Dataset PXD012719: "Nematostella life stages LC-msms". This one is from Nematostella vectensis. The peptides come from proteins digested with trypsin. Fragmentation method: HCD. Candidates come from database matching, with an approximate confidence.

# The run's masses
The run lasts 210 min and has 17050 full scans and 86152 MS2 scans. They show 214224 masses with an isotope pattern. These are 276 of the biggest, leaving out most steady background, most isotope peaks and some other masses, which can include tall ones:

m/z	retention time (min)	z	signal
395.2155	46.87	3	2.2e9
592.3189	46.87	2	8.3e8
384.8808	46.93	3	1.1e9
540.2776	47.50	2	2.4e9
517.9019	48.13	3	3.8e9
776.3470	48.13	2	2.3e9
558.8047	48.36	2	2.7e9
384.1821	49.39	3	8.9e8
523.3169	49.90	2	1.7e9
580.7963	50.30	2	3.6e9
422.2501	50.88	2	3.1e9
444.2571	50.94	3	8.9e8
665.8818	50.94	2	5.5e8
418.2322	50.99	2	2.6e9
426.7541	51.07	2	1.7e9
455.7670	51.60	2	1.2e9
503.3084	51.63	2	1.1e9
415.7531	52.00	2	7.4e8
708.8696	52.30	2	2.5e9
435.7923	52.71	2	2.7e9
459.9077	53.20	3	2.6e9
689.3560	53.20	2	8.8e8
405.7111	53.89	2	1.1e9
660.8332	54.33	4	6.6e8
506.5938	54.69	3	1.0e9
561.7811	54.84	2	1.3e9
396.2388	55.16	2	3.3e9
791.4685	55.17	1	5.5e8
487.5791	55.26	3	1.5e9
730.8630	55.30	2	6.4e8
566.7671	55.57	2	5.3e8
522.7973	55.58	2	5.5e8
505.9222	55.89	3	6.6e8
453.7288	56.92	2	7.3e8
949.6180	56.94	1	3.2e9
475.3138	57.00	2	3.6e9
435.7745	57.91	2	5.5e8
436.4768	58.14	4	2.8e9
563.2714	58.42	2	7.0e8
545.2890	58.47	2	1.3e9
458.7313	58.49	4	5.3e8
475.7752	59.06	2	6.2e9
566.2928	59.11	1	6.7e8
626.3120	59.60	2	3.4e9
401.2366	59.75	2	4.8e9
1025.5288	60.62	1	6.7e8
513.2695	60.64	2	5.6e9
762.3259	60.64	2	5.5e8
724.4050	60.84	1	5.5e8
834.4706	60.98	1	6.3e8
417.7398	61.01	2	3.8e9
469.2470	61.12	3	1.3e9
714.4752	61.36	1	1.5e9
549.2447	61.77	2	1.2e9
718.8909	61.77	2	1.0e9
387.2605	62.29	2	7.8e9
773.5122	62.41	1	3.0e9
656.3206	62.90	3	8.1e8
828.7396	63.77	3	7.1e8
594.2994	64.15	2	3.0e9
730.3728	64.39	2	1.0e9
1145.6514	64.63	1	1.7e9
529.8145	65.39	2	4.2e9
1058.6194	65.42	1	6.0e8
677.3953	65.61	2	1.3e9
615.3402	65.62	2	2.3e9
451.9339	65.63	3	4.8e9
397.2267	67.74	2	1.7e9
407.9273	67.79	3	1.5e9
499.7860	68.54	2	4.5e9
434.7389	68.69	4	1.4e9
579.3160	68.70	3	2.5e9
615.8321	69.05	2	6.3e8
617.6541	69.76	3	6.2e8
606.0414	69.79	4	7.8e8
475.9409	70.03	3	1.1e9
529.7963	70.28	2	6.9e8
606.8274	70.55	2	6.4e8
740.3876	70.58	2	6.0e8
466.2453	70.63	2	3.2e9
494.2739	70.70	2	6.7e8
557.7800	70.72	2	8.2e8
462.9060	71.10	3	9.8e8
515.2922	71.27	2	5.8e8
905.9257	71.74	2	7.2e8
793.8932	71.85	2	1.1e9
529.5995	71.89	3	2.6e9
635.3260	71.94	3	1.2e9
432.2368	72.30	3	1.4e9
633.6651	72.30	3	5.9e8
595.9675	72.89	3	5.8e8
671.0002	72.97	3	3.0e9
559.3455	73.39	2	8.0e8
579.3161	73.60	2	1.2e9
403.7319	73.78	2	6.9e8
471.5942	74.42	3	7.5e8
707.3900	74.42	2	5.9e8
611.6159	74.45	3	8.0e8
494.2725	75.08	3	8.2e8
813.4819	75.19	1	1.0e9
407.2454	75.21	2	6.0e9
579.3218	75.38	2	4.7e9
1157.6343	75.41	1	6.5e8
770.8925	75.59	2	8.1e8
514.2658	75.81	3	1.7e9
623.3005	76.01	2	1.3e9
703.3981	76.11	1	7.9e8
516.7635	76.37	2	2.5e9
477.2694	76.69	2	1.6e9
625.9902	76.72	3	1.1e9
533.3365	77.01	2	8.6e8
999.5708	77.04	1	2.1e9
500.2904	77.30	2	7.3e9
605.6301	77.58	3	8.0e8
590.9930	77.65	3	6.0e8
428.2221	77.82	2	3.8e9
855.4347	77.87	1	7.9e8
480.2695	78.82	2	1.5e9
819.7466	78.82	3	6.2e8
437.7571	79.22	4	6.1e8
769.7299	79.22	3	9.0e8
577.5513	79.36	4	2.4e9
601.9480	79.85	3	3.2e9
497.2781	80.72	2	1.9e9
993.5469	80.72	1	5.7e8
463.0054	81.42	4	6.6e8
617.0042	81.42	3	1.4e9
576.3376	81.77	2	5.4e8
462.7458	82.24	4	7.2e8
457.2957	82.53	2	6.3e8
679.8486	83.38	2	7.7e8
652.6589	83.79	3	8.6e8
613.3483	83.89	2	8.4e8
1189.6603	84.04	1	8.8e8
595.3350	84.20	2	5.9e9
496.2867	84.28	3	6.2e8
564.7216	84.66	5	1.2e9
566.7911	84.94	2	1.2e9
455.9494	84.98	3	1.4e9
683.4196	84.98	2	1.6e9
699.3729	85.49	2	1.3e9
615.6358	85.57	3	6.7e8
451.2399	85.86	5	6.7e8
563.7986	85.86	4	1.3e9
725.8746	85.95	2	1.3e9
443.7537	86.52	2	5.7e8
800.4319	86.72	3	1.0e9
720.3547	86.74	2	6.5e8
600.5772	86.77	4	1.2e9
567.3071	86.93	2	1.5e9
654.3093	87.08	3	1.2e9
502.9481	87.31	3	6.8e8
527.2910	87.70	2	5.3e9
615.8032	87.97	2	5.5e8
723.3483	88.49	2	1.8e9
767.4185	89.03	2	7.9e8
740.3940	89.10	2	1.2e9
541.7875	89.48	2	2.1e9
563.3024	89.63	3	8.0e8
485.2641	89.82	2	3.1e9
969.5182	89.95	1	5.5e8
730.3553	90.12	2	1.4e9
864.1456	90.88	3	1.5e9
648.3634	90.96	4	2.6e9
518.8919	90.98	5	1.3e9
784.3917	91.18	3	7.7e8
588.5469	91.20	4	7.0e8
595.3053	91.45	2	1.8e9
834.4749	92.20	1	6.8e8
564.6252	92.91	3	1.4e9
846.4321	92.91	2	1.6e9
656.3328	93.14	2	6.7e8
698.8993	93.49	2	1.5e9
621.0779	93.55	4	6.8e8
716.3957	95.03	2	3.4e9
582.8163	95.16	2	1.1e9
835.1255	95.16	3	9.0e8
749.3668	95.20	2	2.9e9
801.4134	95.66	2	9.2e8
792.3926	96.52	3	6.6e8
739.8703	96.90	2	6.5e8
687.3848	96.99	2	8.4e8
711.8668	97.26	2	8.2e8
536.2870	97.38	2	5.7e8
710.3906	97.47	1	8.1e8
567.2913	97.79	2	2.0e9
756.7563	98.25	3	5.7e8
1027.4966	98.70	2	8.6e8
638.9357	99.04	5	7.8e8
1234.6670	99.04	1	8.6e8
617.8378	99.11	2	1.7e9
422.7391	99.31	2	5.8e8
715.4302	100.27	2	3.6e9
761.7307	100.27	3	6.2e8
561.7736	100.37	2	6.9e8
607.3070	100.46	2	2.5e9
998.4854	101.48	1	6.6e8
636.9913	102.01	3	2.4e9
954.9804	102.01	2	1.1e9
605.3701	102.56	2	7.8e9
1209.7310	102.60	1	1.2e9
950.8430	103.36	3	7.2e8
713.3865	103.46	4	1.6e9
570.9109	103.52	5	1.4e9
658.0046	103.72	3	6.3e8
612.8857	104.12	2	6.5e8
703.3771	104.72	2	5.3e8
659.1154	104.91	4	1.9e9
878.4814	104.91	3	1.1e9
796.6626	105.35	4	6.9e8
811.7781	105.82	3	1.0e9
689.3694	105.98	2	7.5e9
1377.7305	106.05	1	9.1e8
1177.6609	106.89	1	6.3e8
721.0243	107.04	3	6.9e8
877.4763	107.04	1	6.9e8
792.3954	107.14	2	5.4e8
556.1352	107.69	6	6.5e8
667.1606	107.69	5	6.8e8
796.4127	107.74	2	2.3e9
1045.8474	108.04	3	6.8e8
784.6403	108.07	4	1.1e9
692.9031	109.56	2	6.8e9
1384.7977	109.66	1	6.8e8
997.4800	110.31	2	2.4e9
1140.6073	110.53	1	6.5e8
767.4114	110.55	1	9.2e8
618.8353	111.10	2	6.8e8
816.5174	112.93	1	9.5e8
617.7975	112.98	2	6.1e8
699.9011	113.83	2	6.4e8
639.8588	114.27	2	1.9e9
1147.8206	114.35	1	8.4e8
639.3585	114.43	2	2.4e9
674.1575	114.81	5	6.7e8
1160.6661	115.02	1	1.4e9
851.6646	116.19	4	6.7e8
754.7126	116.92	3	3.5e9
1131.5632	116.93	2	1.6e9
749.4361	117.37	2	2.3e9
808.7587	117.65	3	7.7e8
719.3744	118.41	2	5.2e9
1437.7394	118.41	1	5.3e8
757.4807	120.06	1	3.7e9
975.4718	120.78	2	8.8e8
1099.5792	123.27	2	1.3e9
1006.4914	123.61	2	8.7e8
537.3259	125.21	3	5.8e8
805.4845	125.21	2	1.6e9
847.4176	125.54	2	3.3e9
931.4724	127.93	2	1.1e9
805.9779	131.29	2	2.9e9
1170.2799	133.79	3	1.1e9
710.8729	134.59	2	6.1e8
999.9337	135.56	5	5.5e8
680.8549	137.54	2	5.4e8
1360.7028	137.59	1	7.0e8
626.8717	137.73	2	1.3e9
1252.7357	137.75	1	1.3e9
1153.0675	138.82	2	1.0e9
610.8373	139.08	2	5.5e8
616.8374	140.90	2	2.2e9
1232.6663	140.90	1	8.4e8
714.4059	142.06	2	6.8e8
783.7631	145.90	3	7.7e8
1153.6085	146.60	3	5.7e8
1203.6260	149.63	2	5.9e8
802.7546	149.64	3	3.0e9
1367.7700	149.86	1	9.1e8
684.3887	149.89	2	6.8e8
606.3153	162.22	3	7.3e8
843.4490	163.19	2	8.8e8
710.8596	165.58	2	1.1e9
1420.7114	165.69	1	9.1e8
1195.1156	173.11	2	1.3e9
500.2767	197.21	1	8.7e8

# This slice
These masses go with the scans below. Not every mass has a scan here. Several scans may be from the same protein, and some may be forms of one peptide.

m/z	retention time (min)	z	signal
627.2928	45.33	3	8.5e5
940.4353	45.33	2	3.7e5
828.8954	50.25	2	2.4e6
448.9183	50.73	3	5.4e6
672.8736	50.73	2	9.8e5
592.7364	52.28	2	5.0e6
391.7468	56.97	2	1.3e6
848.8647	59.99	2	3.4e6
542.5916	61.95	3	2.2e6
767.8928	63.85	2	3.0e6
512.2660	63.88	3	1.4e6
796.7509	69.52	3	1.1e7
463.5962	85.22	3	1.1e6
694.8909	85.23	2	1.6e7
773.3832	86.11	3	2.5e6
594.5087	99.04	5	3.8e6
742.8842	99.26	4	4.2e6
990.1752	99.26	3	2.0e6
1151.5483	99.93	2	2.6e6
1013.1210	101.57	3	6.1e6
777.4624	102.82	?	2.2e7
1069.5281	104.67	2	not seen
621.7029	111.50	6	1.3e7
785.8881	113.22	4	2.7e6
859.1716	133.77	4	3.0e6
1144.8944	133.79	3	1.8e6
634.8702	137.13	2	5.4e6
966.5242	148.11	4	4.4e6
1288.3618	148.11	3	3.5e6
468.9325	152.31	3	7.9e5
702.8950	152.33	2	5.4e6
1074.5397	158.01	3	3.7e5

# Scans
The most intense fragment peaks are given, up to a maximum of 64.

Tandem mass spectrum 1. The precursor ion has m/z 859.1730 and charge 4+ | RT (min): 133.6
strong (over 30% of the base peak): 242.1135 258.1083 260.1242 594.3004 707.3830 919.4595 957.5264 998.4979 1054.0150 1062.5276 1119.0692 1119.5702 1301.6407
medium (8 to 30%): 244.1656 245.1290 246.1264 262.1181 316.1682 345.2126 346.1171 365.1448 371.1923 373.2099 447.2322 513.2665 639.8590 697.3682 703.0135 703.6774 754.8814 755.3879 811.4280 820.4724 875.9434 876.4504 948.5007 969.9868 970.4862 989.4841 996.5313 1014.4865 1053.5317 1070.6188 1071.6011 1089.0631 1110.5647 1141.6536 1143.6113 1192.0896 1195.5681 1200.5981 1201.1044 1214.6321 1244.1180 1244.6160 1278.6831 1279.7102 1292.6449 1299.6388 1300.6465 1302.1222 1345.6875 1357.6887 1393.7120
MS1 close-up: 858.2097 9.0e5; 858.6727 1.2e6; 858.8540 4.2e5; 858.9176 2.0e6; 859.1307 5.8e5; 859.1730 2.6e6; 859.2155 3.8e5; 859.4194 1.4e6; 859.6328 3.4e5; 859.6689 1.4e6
Peptide matches:
- STAIGQC(+57.02)INSYLQGTSELDDHAIHLLFSANR picked at isotope +2, fairly confident
What each peak is:
- b3-H2O, 242.1135
- y18^2, 998.4979
- y20^2+i, 1119.5702
- y19-NH3^2, 1054.0150
- b3, 260.1242
- y8, 957.5264
- y19^2, 1062.5276
- y5, 594.3004
- y16^2, 919.4595
- y20^2, 1119.0692
- y6, 707.3830
- y7, 820.4724
- int(GQC(+57.02)), 346.1171
- y13^2+i, 755.3879
- y21^2+i, 1201.1044
- y17^2+i, 970.4862
- a4, 345.2126
- y22^2+i, 1244.6160
- y11^2, 639.8590
- y15^2+i, 876.4504
- y9, 1070.6188
- y12^2, 697.3682
- b4, 373.2099
- y4, 447.2322
- y14^2, 811.4280
- y23-NH3^2, 1292.6449
- y10, 1141.6536
- y18-H2O^2, 989.4841
- y20-NH3^2, 1110.5647
- y17^2, 969.9868
- y19-H2O^2, 1053.5317
- int(NSY), 365.1448
- y22^2, 1244.1180
- y24^2, 1357.6887
- y21-NH3^2, 1192.0896
- y12, 1393.7120
- y21^2, 1200.5981
- y13^2, 754.8814
- y15^2, 875.9434

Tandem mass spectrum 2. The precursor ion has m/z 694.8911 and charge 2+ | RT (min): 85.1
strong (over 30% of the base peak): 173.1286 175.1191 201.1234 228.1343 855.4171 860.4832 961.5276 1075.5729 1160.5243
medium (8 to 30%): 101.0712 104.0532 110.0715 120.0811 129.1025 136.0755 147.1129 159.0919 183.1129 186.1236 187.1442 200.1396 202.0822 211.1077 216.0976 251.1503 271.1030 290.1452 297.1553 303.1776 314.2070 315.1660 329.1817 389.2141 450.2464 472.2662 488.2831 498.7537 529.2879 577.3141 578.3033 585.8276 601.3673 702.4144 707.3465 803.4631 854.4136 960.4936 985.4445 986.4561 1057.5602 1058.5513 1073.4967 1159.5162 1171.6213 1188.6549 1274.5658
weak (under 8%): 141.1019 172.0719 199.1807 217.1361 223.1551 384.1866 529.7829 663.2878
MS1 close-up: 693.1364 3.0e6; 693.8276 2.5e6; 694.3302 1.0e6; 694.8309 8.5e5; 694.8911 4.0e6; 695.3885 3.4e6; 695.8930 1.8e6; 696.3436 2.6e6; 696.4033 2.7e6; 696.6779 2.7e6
Peptide matches:
- SLLNTGTTIVVDR, confident
What each peak is:
- a2, 173.1286
- b2, 201.1234
- int(LN), 228.1343
- y1, 175.1191
- y8, 860.4832
- y10, 1075.5729
- y9, 961.5276
- y4, 488.2831
- y10-NH3, 1058.5513
- y6, 702.4144
- b2-H2O, 183.1129
- y7, 803.4631
- y5, 601.3673
- int(LN-CO), 200.1396
- y11, 1188.6549
- y3, 389.2141
- b3, 314.2070
- int(NT), 216.0976
- y9-H2O^2, 472.2662
- y11-H2O^2, 585.8276
- y10-H2O, 1057.5602
- y2, 290.1452
- int(LNT), 329.1817
- y11-NH3, 1171.6213
- y10-NH3^2, 529.7829

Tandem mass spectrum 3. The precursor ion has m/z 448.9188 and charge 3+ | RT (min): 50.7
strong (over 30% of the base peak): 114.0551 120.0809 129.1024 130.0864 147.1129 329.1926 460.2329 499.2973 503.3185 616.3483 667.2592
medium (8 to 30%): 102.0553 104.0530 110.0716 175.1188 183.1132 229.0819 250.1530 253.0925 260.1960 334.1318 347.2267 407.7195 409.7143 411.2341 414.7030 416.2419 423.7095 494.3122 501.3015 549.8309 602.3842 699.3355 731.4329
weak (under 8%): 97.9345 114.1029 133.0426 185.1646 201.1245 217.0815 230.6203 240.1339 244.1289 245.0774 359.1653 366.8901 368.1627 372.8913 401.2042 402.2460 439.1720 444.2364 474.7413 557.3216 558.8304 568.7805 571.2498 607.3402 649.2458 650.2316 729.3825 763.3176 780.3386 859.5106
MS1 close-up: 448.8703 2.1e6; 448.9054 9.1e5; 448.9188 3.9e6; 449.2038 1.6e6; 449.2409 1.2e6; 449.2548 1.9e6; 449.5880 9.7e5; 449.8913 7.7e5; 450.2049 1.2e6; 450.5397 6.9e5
Peptide matches:
- (+42.01)-ADEKKEVGVSLK, confident
What each peak is:
- y1-H2O, 129.1024
- b1, 114.0551
- y1, 147.1129
- y1-NH3, 130.0864
- y5, 503.3185
- y11^2, 616.3483
- y3, 347.2267
- y9^2, 494.3122
- y6, 602.3842
- b2, 229.0819
- y10-H2O^2, 549.8309
- y11^3, 411.2341
- y2, 260.1960
- immonium E, 102.0553
- y7, 731.4329
- y11-H2O^2, 607.3402
- y8, 859.5106
- int(GVS), 244.1289
- y10^3, 372.8913
- y10^2, 558.8304

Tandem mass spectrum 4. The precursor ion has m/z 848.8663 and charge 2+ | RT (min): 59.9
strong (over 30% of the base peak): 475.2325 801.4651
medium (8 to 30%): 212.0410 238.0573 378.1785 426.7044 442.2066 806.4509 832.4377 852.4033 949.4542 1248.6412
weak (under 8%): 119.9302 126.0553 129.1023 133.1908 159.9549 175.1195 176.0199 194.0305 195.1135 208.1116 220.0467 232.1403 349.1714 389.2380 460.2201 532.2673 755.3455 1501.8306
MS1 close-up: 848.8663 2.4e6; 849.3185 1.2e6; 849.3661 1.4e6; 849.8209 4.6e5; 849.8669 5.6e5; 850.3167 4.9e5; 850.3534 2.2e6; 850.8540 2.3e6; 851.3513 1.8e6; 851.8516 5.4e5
Peptide matches: no reliable match

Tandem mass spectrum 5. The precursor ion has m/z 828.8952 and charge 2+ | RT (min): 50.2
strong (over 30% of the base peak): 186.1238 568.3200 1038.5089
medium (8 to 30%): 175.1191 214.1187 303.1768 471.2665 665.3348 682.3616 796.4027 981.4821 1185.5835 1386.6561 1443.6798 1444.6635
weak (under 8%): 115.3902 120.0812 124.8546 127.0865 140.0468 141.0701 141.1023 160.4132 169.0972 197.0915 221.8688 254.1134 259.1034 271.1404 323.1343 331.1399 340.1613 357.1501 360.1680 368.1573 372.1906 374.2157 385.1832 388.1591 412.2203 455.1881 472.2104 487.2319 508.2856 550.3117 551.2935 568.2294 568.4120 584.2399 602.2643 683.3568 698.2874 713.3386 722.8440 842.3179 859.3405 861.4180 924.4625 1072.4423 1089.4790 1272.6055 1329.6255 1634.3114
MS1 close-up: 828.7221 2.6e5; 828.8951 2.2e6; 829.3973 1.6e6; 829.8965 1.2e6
Peptide matches:
- NVGGGSFGGQNNPPAQR, confident
What each peak is:
- y5, 568.3200
- a2, 186.1238
- y10, 1038.5089
- y4, 471.2665
- y1, 175.1191
- y15, 1443.6798
- b2, 214.1187
- y11, 1185.5835
- y6, 682.3616
- y7, 796.4027
- y2, 303.1768
- y9, 981.4821
- y6-NH3, 665.3348
- y14, 1386.6561
- int(PA), 169.0972
- y5-NH3, 551.2935
- y12, 1272.6055
- y13, 1329.6255
- b3, 271.1404
- int(PA-CO), 141.1023
- y3, 374.2157
- y8, 924.4625
- b5, 385.1832
- immonium F, 120.0812
- b12, 1089.4790
- int(GGGS), 259.1034
- b5-NH3, 368.1573
- b6-NH3, 455.1881
- b12-NH3, 1072.4423
- y15-H2O^2, 713.3386
- b2-NH3, 197.0915
- b7-NH3, 602.2643
- b6, 472.2104
- int(QNN), 357.1501
- b3-NH3, 254.1134

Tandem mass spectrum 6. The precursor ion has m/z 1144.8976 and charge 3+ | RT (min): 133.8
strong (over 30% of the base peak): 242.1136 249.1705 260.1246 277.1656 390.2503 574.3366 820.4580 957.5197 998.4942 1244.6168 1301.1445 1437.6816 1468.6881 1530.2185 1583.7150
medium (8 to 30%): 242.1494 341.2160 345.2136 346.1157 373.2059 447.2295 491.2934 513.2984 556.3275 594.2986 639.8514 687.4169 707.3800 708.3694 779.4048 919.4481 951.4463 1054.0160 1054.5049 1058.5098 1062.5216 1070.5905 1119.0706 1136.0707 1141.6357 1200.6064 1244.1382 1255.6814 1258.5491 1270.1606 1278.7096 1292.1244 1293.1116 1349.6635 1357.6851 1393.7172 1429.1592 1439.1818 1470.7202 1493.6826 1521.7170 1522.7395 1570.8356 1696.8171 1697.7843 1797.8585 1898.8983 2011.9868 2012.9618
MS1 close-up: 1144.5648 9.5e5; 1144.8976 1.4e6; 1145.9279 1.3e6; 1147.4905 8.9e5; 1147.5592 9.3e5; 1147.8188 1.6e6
Peptide matches:
- STAIGQC(+57.02)INSYLQGTSELDDHAIHLLFSANR picked at isotope +1, confident
What each peak is:
- b3-H2O, 242.1136
- y7, 820.4580
- y23^2, 1301.1445
- y27^2, 1530.2185
- b3, 260.1246
- y8, 957.5197
- y18^2, 998.4942
- y25^2, 1437.6816
- y20^2, 1119.0706
- y24^2, 1357.6851
- y22^2, 1244.1382
- y6, 707.3800
- y19-NH3^2, 1054.0160
- y19^2, 1062.5216
- y11, 1278.7096
- y21^2, 1200.6064
- y5, 594.2986
- a4, 345.2136
- y12, 1393.7172
- y27-NH3^2, 1521.7170
- y16^2, 919.4481
- b4, 373.2059
- y25-NH3^2, 1429.1592
- y9, 1070.5905
- y10, 1141.6357
- y23-H2O^2, 1292.1244
- int(GQC(+57.02)), 346.1157
- int(LQ), 242.1494
- b14, 1493.6826
- y11^2, 639.8514
- y4, 447.2295

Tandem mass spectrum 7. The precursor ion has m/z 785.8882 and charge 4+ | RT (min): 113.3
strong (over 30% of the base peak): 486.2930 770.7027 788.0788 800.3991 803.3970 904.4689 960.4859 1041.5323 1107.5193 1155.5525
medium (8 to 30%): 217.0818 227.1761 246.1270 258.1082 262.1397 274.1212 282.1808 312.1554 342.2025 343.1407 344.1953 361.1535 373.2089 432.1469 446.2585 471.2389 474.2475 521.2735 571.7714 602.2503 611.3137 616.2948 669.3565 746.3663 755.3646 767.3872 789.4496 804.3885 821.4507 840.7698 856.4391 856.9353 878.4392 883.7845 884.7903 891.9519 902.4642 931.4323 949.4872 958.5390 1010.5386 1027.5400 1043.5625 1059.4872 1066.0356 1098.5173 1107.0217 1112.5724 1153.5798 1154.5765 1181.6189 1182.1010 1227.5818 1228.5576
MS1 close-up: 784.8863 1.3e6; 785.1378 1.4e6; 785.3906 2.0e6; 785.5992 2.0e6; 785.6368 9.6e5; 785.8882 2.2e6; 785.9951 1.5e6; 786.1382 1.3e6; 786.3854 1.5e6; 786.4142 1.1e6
Peptide matches:
- IVSIC(+57.02)IGSPPANFTWEYYDKDKNFFK picked at isotope +1, tentative
What each peak is:
- y18^2, 1155.5525
- y17^2+i, 1107.5193
- y18^3, 770.7027
- y8, 1041.5323
- y17^2, 1107.0217
- y5^2, 342.2025
- y20^2, 1227.5818
- y8^2, 521.2735
- b3-H2O, 282.1808
- y17-NH3^2, 1098.5173

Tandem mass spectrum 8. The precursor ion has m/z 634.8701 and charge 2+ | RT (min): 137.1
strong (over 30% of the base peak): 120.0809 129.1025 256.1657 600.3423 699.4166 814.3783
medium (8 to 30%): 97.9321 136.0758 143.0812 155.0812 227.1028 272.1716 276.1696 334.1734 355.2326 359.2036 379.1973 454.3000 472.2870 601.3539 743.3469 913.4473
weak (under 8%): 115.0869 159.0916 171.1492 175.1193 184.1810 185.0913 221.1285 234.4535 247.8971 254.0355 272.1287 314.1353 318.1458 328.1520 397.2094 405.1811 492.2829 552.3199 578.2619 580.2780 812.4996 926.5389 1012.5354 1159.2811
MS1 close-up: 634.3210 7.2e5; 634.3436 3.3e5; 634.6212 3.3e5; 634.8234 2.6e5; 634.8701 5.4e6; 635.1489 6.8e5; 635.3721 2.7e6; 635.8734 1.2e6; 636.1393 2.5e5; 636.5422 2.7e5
Peptide matches:
- KSGTKTPPISPR, leaning
What each peak is:
- y2, 272.1716
- y3, 359.2036
- y4, 472.2870
- y1, 175.1193
- y5-NH3, 552.3199

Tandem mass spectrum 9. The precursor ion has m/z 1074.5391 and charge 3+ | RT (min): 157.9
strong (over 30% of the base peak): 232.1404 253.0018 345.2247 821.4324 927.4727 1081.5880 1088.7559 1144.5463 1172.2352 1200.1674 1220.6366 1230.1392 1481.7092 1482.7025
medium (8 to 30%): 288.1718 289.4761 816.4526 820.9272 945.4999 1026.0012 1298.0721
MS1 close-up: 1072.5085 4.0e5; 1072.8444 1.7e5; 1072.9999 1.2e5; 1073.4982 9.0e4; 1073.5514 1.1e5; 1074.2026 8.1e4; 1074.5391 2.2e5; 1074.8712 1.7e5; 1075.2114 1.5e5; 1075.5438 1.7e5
Peptide matches:
- LILSAHLADFTGSQWVTC(+57.02)FQESAEALLGR picked at isotope +1, fairly confident
What each peak is:
- y13+i, 1482.7025
- y13, 1481.7092
- y2, 232.1404
- b15^2+i, 821.4324
- y3, 345.2247
- y11, 1220.6366
- y8, 816.4526
- y9, 945.4999
- b15^2, 820.9272

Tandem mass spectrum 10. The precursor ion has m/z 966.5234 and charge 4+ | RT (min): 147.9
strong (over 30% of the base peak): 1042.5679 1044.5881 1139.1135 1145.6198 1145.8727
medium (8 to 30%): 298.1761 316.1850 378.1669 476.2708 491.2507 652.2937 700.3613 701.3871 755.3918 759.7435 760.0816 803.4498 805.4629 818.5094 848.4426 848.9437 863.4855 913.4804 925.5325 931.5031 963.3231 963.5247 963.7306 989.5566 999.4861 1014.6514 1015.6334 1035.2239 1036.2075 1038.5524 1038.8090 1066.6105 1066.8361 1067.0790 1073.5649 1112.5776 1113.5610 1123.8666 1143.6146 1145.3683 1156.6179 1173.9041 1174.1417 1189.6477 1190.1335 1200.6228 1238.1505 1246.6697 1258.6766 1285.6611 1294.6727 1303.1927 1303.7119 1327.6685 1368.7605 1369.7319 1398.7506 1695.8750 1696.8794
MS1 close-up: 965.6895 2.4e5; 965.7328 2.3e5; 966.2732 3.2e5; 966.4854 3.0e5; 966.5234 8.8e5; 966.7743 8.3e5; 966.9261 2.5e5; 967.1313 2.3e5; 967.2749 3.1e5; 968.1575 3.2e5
Peptide matches:
- TITLSEGAIQEILNTPSDQPDRLPEQPVFQILGLK picked at isotope +2, fairly confident
What each peak is:
- y20^2, 1139.1135
- y22^2, 1246.6697
- b23-H2O^2, 1238.1505
- y20^3+i, 760.0816
- y9, 1014.6514
- y16^2, 925.5325
- y17^2, 989.5566
- y23-NH3^2, 1294.6727
- b3-H2O, 298.1761
- b3, 316.1850
- b13, 1369.7319
- y21^2, 1189.6477
- y18-NH3^2, 1038.5524
- y20^3, 759.7435
- b8-H2O, 755.3918
- y23^2, 1303.1927
- y7, 818.5094

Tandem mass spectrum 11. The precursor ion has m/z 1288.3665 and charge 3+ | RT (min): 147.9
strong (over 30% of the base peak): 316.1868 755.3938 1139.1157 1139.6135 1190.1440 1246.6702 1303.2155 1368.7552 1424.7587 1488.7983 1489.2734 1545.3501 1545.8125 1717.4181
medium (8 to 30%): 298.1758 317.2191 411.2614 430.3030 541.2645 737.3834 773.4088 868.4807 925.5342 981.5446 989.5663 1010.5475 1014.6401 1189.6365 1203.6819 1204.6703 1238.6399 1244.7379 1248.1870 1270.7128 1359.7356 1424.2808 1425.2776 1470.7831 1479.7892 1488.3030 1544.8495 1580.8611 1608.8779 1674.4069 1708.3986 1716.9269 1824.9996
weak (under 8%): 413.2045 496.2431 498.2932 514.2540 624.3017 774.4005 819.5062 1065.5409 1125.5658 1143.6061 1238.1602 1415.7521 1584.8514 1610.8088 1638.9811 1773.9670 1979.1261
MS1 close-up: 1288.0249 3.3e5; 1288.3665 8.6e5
Peptide matches:
- TITLSEGAIQEILNTPSDQPDRLPEQPVFQILGLK picked at isotope +2, confident
What each peak is:
- y20^2+i, 1139.6135
- y20^2, 1139.1157
- y26^2+i, 1488.7983
- y27^2+i, 1545.3501
- y21^2+i, 1190.1440
- y23^2, 1303.2155
- y22^2, 1246.6702
- b3, 316.1868
- y31^2+i, 1717.4181
- b8-H2O, 755.3938
- b3-H2O, 298.1758
- y29^2, 1608.8779
- y26-NH3^2, 1479.7892
- y26^2, 1488.3030
- y24^2, 1359.7356
- b23-NH3^2, 1238.6399
- y21^2, 1189.6365
- b8, 773.4088
- y25^2, 1424.2808
- y27^2, 1544.8495
- y9, 1014.6401
- y3, 317.2191
- y16^2, 925.5342
- b4-H2O, 411.2614
- y17^2, 989.5663
- b9-H2O, 868.4807
- y31-NH3^2, 1708.3986
- y4, 430.3030
- y31^2, 1716.9269
- b11-H2O, 1125.5658
- b11, 1143.6061
- b23-H2O^2, 1238.1602
- b5-H2O, 498.2932
- b15, 1584.8514
- y25-NH3^2, 1415.7521
- y14^2, 819.5062

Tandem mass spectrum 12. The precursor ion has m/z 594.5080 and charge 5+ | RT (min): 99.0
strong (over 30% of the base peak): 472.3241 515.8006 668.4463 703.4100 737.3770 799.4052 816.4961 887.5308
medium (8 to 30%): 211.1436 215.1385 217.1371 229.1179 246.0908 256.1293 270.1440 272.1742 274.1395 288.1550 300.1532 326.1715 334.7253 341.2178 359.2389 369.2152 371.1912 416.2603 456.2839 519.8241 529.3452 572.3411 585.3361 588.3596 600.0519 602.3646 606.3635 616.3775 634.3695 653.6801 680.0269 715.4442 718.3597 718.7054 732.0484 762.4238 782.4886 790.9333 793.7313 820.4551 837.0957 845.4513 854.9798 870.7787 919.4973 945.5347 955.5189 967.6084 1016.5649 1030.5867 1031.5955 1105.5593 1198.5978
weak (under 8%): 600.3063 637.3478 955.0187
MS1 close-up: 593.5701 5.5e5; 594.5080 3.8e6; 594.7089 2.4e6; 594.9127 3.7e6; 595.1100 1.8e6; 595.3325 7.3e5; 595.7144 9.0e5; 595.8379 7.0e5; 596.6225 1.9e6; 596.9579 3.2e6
Peptide matches:
- SVTATLWGDEAEKFEEHAGKNPVLAIR, confident
What each peak is:
- y21^3, 799.4052
- y4, 472.3241
- y20^3, 737.3770
- y6, 668.4463
- y7, 782.4886
- int(TAT-H2O), 256.1293
- y22^3, 837.0957
- y20^2, 1105.5593
- y3, 359.2389
- int(TL), 215.1385
- y14^2, 790.9333
- int(TAT), 274.1395
- b3-H2O, 270.1440
- y6^2, 334.7253
- y15^2, 854.9798
- y11^2, 588.3596
- y9, 967.6084
- y17^2+i, 955.5189
- y10^2, 519.8241
- y16^2, 919.4973
- y18^3, 680.0269
- y21^2, 1198.5978
- y19^3, 718.3597
- b3, 288.1550
- y17^2, 955.0187

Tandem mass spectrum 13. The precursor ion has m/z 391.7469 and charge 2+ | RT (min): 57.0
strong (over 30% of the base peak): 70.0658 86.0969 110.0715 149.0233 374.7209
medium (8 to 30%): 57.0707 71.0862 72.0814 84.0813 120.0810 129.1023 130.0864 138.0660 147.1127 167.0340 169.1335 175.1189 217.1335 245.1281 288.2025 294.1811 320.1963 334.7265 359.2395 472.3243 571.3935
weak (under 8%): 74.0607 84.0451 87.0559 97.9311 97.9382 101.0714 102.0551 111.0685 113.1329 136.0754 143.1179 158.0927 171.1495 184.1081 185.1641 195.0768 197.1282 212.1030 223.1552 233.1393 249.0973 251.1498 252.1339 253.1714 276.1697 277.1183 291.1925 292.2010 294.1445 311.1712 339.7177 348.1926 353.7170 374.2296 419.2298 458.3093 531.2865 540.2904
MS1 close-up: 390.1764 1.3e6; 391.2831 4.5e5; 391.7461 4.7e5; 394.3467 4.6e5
Compared with scan 12, the neutral mass is about 2186.02 Da lighter. The peaks in common include that scan's y3, y4 and y6^2.
Peptide matches:
- NPVLAIR, confident
What each peak is:
- immonium L/I, 86.0969
- immonium P, 70.0658
- immonium V, 72.0814
- y4, 472.3243
- y3, 359.2395
- y1, 175.1189
- y2, 288.2025
- y6^2, 334.7265
- y5, 571.3935
- b3-NH3, 294.1445
- a1, 87.0559
- a2, 184.1081
- b2, 212.1030
- y1-NH3, 158.0927
- b3, 311.1712
- b2-NH3, 195.0768

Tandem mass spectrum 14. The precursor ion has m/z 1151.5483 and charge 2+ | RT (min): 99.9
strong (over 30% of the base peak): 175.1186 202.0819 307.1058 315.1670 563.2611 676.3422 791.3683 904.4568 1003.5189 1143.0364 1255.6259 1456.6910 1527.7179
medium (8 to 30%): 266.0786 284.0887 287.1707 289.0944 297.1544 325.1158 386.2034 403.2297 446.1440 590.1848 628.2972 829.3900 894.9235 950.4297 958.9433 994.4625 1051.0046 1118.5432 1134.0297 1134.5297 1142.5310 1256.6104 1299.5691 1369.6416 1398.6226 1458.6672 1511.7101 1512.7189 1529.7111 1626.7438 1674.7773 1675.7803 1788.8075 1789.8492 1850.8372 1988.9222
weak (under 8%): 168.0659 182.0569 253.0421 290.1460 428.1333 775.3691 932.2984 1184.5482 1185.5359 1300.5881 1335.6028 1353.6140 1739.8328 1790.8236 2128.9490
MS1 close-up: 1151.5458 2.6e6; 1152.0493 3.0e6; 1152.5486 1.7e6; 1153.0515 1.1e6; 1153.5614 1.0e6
Peptide matches:
- NSLAQNFASNHDVLDLC(+57.02)IDR, confident
What each peak is:
- y5, 676.3422
- p-NH3^2, 1143.0364
- y1, 175.1186
- y12, 1456.6910
- y13, 1527.7179
- b3, 315.1670
- y4, 563.2611
- y8, 1003.5189
- y7, 904.4568
- y10, 1255.6259
- y6, 791.3683
- b2, 202.0819
- y9, 1118.5432
- b4, 386.2034
- b17^2, 950.4297
- p-H2O^2, 1142.5310
- y17^2, 994.4625
- b15, 1626.7438
- y14+i, 1675.7803
- y15, 1788.8075
- y14, 1674.7773
- y18^2, 1051.0046
- y3, 403.2297
- y11, 1369.6416
- y15^2, 894.9235
- b8-NH3, 829.3900
- b14+i, 1512.7189
- a3, 287.1707
- b14, 1511.7101
- b13, 1398.6226
- y16^2, 958.9433
- b6, 628.2972
- b12, 1299.5691
- b3-H2O, 297.1544
- y2, 290.1460
- b11, 1184.5482
- b16, 1739.8328
- b7, 775.3691

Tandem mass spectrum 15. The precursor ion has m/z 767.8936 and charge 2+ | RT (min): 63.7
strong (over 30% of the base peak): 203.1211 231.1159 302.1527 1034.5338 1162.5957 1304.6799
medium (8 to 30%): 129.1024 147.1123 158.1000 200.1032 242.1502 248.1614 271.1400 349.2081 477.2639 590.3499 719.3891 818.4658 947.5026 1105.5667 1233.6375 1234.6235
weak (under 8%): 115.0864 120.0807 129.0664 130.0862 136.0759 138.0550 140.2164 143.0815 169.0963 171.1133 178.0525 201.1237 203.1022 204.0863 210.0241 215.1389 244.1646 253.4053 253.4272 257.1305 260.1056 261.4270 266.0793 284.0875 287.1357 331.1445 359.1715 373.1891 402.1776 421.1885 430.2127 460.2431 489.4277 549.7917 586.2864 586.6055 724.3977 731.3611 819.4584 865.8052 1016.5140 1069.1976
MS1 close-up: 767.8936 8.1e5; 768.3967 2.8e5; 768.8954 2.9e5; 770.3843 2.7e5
Peptide matches:
- MVAAGASEVELQTTK, confident
What each peak is:
- a2, 203.1211
- b2, 231.1159
- b3, 302.1527
- y9, 1034.5338
- y11, 1162.5957
- y13, 1304.6799
- y1-H2O, 129.1024
- y6, 719.3891
- y5, 590.3499
- y12, 1233.6375
- y7, 818.4658
- y8, 947.5026
- y10, 1105.5667
- y4, 477.2639
- y3, 349.2081
- int(LQ), 242.1502
- int(AAG), 200.1032
- int(AAGA), 271.1400
- y1, 147.1123
- y2, 248.1614
- b5, 430.2127
- b4, 373.1891
- int(AA), 143.0815
- int(AA-CO), 115.0864
- int(TT), 203.1022
- y4-NH3, 460.2431
- y1-NH3, 130.0862
- y9-H2O, 1016.5140
- int(VA), 171.1133
- int(AGAS), 287.1357
- int(AG), 129.0664

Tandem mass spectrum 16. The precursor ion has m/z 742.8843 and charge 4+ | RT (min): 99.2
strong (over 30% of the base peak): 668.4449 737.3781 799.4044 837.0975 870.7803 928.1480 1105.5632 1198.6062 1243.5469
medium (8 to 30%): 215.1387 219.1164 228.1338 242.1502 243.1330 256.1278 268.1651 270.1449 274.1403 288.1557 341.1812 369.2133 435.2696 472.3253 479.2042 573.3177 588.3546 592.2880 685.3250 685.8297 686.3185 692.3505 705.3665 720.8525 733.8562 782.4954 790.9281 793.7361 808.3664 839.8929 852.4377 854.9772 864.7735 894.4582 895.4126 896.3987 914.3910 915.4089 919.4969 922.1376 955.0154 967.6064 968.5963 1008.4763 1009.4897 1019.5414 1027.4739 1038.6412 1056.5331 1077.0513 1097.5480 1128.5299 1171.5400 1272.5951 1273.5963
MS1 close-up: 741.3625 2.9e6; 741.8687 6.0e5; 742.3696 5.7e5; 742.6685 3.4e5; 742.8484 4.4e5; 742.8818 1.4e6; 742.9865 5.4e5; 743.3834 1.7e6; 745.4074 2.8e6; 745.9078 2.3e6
The same neutral mass as scan 12, at another charge and at about the same time. Shared peaks include that scan's y15^2, y16^2, y17^2, y20^2, y20^3, y21^2, y21^3 and y22^3.
Peptide matches:
- SVTATLWGDEAEKFEEHAGKNPVLAIR, confident
What each peak is:
- y21^3, 799.4044
- y20^2, 1105.5632
- y21^2, 1198.6062
- y25^3, 928.1480
- y6, 668.4449
- y22^3, 837.0975
- y20^3, 737.3781
- y7, 782.4954
- y9, 967.6064
- b3-H2O, 270.1449
- int(TAT-H2O), 256.1278
- b13-H2O^2, 685.8297
- int(TAT), 274.1403
- b6, 573.3177
- y14^2, 790.9281
- b3, 288.1557
- y17^2, 955.0154
- y19^2, 1077.0513
- y11^2, 588.3546
- y18^2, 1019.5414
- y15^2, 854.9772
- b4-H2O, 341.1812
- y4, 472.3253
- y10, 1038.6412
- b13-NH3^2, 686.3185
- int(TL), 215.1387
- y16^2, 919.4969
Probable second peptide in the scan: INNSGFFILSC(+57.02)GR, 2+, precursor 742.87. Ions: b2 228.1338, y4 479.2042, y5 592.2880, y6 705.3665, y7 852.4377, y9 1056.5331

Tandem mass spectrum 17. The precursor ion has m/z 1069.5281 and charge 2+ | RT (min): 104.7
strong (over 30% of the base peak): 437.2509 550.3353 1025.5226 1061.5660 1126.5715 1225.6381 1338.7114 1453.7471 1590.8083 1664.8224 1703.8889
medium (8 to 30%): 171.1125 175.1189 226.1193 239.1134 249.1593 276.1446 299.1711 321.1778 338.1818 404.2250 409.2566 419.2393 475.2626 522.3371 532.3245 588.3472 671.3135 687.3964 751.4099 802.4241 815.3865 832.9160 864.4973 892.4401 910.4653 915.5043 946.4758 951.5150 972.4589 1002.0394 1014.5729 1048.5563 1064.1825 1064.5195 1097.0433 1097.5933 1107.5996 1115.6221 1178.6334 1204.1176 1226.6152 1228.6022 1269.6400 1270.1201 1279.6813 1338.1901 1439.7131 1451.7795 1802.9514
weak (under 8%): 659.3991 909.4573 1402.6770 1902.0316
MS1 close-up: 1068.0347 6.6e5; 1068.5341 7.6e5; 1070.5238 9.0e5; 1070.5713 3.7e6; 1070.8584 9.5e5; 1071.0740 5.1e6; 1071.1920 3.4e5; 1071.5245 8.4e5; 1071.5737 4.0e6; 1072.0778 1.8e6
Peptide matches:
- GLQSSPQC(+57.02)TAGWLYLAQTR picked at isotope +1, fairly confident
What each peak is:
- y14, 1664.8224
- y4, 475.2626
- y9, 1107.5996
- y6, 751.4099
- y1, 175.1189
- y7, 864.4973
- y5, 588.3472
- y14^2, 832.9160
- y12, 1439.7131
- b2, 171.1125
- y10, 1178.6334
- b3, 299.1711
- y11, 1279.6813
- y3, 404.2250

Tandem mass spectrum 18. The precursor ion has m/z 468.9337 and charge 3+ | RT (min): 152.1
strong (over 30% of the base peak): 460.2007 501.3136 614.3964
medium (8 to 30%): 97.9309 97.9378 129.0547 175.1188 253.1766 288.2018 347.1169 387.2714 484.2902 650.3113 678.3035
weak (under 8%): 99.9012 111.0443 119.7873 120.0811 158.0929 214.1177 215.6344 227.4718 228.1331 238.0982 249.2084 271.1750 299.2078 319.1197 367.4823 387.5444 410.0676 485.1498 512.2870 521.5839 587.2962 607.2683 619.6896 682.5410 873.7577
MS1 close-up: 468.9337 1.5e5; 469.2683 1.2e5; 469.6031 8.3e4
Peptide matches:
- C(+57.02)WIFALLNVIR, confident
What each peak is:
- y4, 501.3136
- y5, 614.3964
- b3, 460.2007
- y1, 175.1188
- b2, 347.1169
- y2, 288.2018
- b5, 678.3035
- y3, 387.2714
- y4-NH3, 484.2902
- a5, 650.3113
- int(NV), 214.1177
- y2-NH3, 271.1750
- y1-NH3, 158.0929
- int(LN), 228.1331
- immonium F, 120.0811
- a2, 319.1197
- b4, 607.2683

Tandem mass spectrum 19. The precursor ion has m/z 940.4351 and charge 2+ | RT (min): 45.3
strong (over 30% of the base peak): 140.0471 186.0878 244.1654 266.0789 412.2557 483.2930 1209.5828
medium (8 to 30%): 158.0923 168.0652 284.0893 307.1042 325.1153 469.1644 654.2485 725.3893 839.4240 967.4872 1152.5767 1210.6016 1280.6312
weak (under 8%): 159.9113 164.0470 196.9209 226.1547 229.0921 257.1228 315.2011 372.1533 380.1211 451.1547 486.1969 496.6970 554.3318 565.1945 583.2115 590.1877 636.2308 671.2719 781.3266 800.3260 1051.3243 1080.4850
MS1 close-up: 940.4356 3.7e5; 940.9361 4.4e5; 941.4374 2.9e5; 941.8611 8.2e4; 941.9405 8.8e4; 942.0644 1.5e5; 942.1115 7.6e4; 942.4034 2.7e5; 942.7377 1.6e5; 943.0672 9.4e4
Peptide matches:
- NAADNNAGGQQNGNAAPAPK, confident
What each peak is:
- y4, 412.2557
- y2, 244.1654
- y13, 1209.5828
- b2, 186.0878
- y5, 483.2930
- y14, 1280.6312
- y10, 967.4872
- y9, 839.4240
- y12, 1152.5767
- b7-NH3, 654.2485
- y8, 725.3893
- a2, 158.0923
- b5-NH3, 469.1644
- b4, 372.1533
- y6, 554.3318
- b7, 671.2719
- int(NN), 229.0921
- b5, 486.1969
- y3, 315.2011
- y2-H2O, 226.1547
- b6-NH3, 583.2115
- b3, 257.1228

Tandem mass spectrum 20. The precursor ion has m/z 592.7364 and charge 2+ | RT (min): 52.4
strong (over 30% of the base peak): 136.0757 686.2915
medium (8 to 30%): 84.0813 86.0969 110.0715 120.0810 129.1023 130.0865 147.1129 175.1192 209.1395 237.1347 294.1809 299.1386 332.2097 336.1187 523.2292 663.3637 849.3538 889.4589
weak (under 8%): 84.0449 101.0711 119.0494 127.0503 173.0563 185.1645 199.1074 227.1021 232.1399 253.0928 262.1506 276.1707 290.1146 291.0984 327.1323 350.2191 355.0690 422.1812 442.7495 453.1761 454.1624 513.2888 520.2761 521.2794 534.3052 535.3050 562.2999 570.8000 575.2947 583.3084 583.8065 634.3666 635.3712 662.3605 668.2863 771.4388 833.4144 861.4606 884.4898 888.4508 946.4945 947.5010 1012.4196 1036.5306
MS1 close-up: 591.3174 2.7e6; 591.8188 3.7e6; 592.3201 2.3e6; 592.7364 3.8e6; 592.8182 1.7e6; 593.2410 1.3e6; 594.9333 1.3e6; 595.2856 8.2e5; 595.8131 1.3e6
Peptide matches:
- GDYYYTC(+57.02)SR, leaning
What each peak is:
- immonium Y, 136.0757
- y5, 686.2915
- y4, 523.2292
- y6, 849.3538
- int(YY-CO), 299.1386
- b3, 336.1187
- y1, 175.1192
- y3, 422.1812
- b2, 173.0563
- int(YY), 327.1323
- y2, 262.1506
- y5-H2O, 668.2863
- y7, 1012.4196

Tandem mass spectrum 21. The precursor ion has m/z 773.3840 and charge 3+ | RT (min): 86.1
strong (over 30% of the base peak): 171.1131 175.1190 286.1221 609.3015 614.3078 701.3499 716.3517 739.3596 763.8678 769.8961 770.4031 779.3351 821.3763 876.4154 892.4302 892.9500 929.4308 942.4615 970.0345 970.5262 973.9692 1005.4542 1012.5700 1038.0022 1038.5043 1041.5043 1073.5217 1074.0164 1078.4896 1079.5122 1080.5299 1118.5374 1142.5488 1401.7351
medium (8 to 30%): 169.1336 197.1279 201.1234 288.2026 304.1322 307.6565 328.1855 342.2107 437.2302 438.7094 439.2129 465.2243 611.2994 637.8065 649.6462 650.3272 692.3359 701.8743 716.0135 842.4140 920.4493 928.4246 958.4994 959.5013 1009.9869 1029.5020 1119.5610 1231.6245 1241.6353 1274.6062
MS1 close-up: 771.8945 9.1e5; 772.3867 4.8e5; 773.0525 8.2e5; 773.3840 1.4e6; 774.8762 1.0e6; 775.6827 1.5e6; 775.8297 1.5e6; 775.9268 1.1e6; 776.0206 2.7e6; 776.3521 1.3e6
Peptide matches:
- GIAGAYNMHGLLLEHQC(+57.02)LYR picked at isotope +2, confident
What each peak is:
- b2, 171.1131
- y18^2+i, 1074.0164
- y17^2+i, 1038.5043
- y12^2+i, 770.4031
- y18^3+i, 716.3517
- y6, 876.4154
- y18^2, 1073.5217
- y1, 175.1190
- y14^2, 892.4302
- y12^2, 769.8961
- y5, 739.3596
- y8, 1118.5374
- y11, 1401.7351
- y17^2, 1038.0022
- y7, 1005.4542
- y15^2, 973.9692
- y18^3, 716.0135
- y9, 1231.6245
- y4, 611.2994
- y17-NH3^2, 1029.5020
- int(MHGL), 439.2129
- y17^3, 692.3359
- y6^2, 438.7094

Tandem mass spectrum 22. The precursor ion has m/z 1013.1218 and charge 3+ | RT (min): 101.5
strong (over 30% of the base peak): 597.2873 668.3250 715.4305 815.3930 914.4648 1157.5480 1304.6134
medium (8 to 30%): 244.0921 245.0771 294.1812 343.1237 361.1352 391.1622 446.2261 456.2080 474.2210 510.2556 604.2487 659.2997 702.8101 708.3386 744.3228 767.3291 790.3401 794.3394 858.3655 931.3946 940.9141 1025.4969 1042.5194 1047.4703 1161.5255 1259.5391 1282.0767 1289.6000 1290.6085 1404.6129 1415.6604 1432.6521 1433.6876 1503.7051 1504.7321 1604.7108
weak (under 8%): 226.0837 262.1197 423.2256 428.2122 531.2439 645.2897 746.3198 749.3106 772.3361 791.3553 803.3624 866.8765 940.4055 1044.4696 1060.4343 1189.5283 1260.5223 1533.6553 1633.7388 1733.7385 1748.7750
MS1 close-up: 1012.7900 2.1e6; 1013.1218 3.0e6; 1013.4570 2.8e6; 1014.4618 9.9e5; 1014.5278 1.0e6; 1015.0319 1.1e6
Peptide matches:
- SASDLGQMKENQDEAQFDQVFASSEFK picked at isotope +1, confident
What each peak is:
- y7, 815.3930
- y11, 1304.6134
- y10, 1157.5480
- y6, 668.3250
- y5, 597.2873
- y8, 914.4648
- b4, 361.1352
- y9, 1042.5194
- y2, 294.1812
- y4, 510.2556
- b5, 474.2210
- b4-H2O, 343.1237
- y12, 1432.6521
- b5-H2O, 456.2080
- int(QFD), 391.1622
- int(EN), 244.0921
- b17-H2O^2, 931.3946
- y13, 1503.7051
- b8, 790.3401
- b10, 1047.4703
- y9-NH3, 1025.4969
- b7, 659.2997
- b15, 1604.7108
- y22^2, 1282.0767
- y12-NH3, 1415.6604
- y12-NH3^2, 708.3386
- b14^2, 767.3291
- b11, 1161.5255
- b13^2, 702.8101
- b12+i, 1290.6085
- a5, 446.2261
- b12, 1289.6000
- b13, 1404.6129
- b16-NH3^2, 858.3655
- b15-NH3^2, 794.3394
- int(DE), 245.0771
- b17^2+i, 940.9141
- b14, 1533.6553
- b8-H2O, 772.3361
- b17^2, 940.4055
- y3, 423.2256
- b16^2, 866.8765
- y20^2, 1189.5283
- int(EN-H2O), 226.0837
- b6, 531.2439
- b12^2, 645.2897

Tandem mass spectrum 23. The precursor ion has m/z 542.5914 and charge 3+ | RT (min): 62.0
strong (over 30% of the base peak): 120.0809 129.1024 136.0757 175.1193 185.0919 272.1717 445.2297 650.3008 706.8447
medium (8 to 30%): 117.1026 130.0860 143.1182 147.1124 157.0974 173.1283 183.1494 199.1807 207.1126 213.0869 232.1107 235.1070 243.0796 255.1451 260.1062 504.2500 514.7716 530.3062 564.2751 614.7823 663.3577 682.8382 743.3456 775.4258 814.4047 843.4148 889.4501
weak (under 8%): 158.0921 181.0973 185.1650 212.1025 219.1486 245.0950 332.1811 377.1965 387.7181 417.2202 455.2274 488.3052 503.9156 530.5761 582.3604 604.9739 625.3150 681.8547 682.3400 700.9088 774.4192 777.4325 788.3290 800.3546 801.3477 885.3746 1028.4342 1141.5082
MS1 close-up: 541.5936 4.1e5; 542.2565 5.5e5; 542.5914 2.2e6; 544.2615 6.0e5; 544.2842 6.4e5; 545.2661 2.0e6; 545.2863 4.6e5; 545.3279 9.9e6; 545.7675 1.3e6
Peptide matches:
- VC(+57.02)FVNDPRNPYDK picked at isotope +2, tentative
What each peak is:
- immonium Y, 136.0757
- y1-H2O, 129.1024
- y7^2, 445.2297
- immonium F, 120.0809
- y11^2, 682.8382
- y1, 147.1124
- y1-NH3, 130.0860
- b2, 260.1062
- y7, 889.4501
- a2, 232.1107
- y4-H2O, 504.2500
- int(PRNPYD), 743.3456

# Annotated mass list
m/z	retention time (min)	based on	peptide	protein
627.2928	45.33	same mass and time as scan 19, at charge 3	NAADNNAGGQQNGNAAPAPK	Replication protein A subunit (A7SJL0)
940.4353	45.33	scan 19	NAADNNAGGQQNGNAAPAPK	Replication protein A subunit (A7SJL0)
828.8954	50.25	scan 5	NVGGGSFGGQNNPPAQR	Replication protein A subunit (A7SJL0)
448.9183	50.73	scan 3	(+42.01)-ADEKKEVGVSLK	Bleomycin hydrolase (A7RM23)
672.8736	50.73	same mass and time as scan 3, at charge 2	(+42.01)-ADEKKEVGVSLK	Bleomycin hydrolase (A7RM23)
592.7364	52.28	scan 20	GDYYYTC(+57.02)SR (uncertain)	-
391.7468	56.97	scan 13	NPVLAIR	Replication protein A subunit (A7SJL0)
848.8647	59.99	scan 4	unknown	-
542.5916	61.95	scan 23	VC(+57.02)FVNDPRNPYDK picked at isotope +2 (uncertain)	Bleomycin hydrolase (A7RM23), if the peptide is right
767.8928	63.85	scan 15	MVAAGASEVELQTTK	Bleomycin hydrolase (A7RM23)
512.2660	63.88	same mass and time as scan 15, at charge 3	MVAAGASEVELQTTK	Bleomycin hydrolase (A7RM23)
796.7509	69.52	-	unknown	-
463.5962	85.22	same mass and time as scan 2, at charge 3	SLLNTGTTIVVDR	Thymidylate kinase (A7S8M7)
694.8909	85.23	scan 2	SLLNTGTTIVVDR	Thymidylate kinase (A7S8M7)
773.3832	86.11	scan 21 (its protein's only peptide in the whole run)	GIAGAYNMHGLLLEHQC(+57.02)LYR picked at isotope +2	Tetratricopeptide repeat protein 37 (A7SF84) (rests on one peptide)
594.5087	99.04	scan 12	SVTATLWGDEAEKFEEHAGKNPVLAIR	Replication protein A subunit (A7SJL0)
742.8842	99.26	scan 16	SVTATLWGDEAEKFEEHAGKNPVLAIR	Replication protein A subunit (A7SJL0)
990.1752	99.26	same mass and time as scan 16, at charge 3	SVTATLWGDEAEKFEEHAGKNPVLAIR	Replication protein A subunit (A7SJL0)
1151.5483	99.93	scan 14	NSLAQNFASNHDVLDLC(+57.02)IDR	Bleomycin hydrolase (A7RM23)
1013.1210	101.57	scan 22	SASDLGQMKENQDEAQFDQVFASSEFK picked at isotope +1	Replication protein A subunit (A7SJL0)
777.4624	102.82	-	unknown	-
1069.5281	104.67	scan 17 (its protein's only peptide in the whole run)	GLQSSPQC(+57.02)TAGWLYLAQTR picked at isotope +1	Tetratricopeptide repeat protein 37 (A7SF84) (rests on one peptide)
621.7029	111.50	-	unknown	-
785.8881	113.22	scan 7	IVSIC(+57.02)IGSPPANFTWEYYDKDKNFFK picked at isotope +1 (only a guess)	Bleomycin hydrolase (A7RM23), if the peptide is right
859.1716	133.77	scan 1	STAIGQC(+57.02)INSYLQGTSELDDHAIHLLFSANR picked at isotope +2	Thymidylate kinase (A7S8M7)
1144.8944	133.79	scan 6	STAIGQC(+57.02)INSYLQGTSELDDHAIHLLFSANR picked at isotope +1	Thymidylate kinase (A7S8M7)
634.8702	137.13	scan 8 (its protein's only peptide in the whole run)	KSGTKTPPISPR (uncertain)	Uncharacterized protein (A7T499), if the peptide is right (rests on one peptide)
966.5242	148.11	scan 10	TITLSEGAIQEILNTPSDQPDRLPEQPVFQILGLK picked at isotope +2	Replication protein A subunit (A7SJL0)
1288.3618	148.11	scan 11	TITLSEGAIQEILNTPSDQPDRLPEQPVFQILGLK picked at isotope +2	Replication protein A subunit (A7SJL0)
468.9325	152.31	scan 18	C(+57.02)WIFALLNVIR	Bleomycin hydrolase (A7RM23)
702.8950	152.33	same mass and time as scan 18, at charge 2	C(+57.02)WIFALLNVIR	Bleomycin hydrolase (A7RM23)
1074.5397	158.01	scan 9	LILSAHLADFTGSQWVTC(+57.02)FQESAEALLGR picked at isotope +1	Replication protein A subunit (A7SJL0)

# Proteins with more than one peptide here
- Scans 1, 2 and 6: 2 peptides of Thymidylate kinase (NEMVEDRAFT_v1g243597, A7S8M7). These scans cover residues 47-77 and 86-98 of its 214 residues.
- Scans 3, 14, 15 and 18: 4 peptides of Bleomycin hydrolase (NEMVEDRAFT_v1g86594, A7RM23). These scans cover residues 2-13, 28-47, 76-86 and 198-212 of its 474 residues. Scans 7 and 23 may belong here too.
- Scans 5, 9, 10, 11, 12, 13, 16, 19 and 22: 7 peptides of Replication protein A subunit (NEMVEDRAFT_v1g171280, A7SJL0). These scans cover residues 2-36, 124-160, 364-390 and 523-578 of its 626 residues.
- Scans 17 and 21: 2 peptides of Tetratricopeptide repeat protein 37 (NEMVEDRAFT_v1g116212, A7SF84). These scans cover residues 284-302 and 946-965 of its 1085 residues.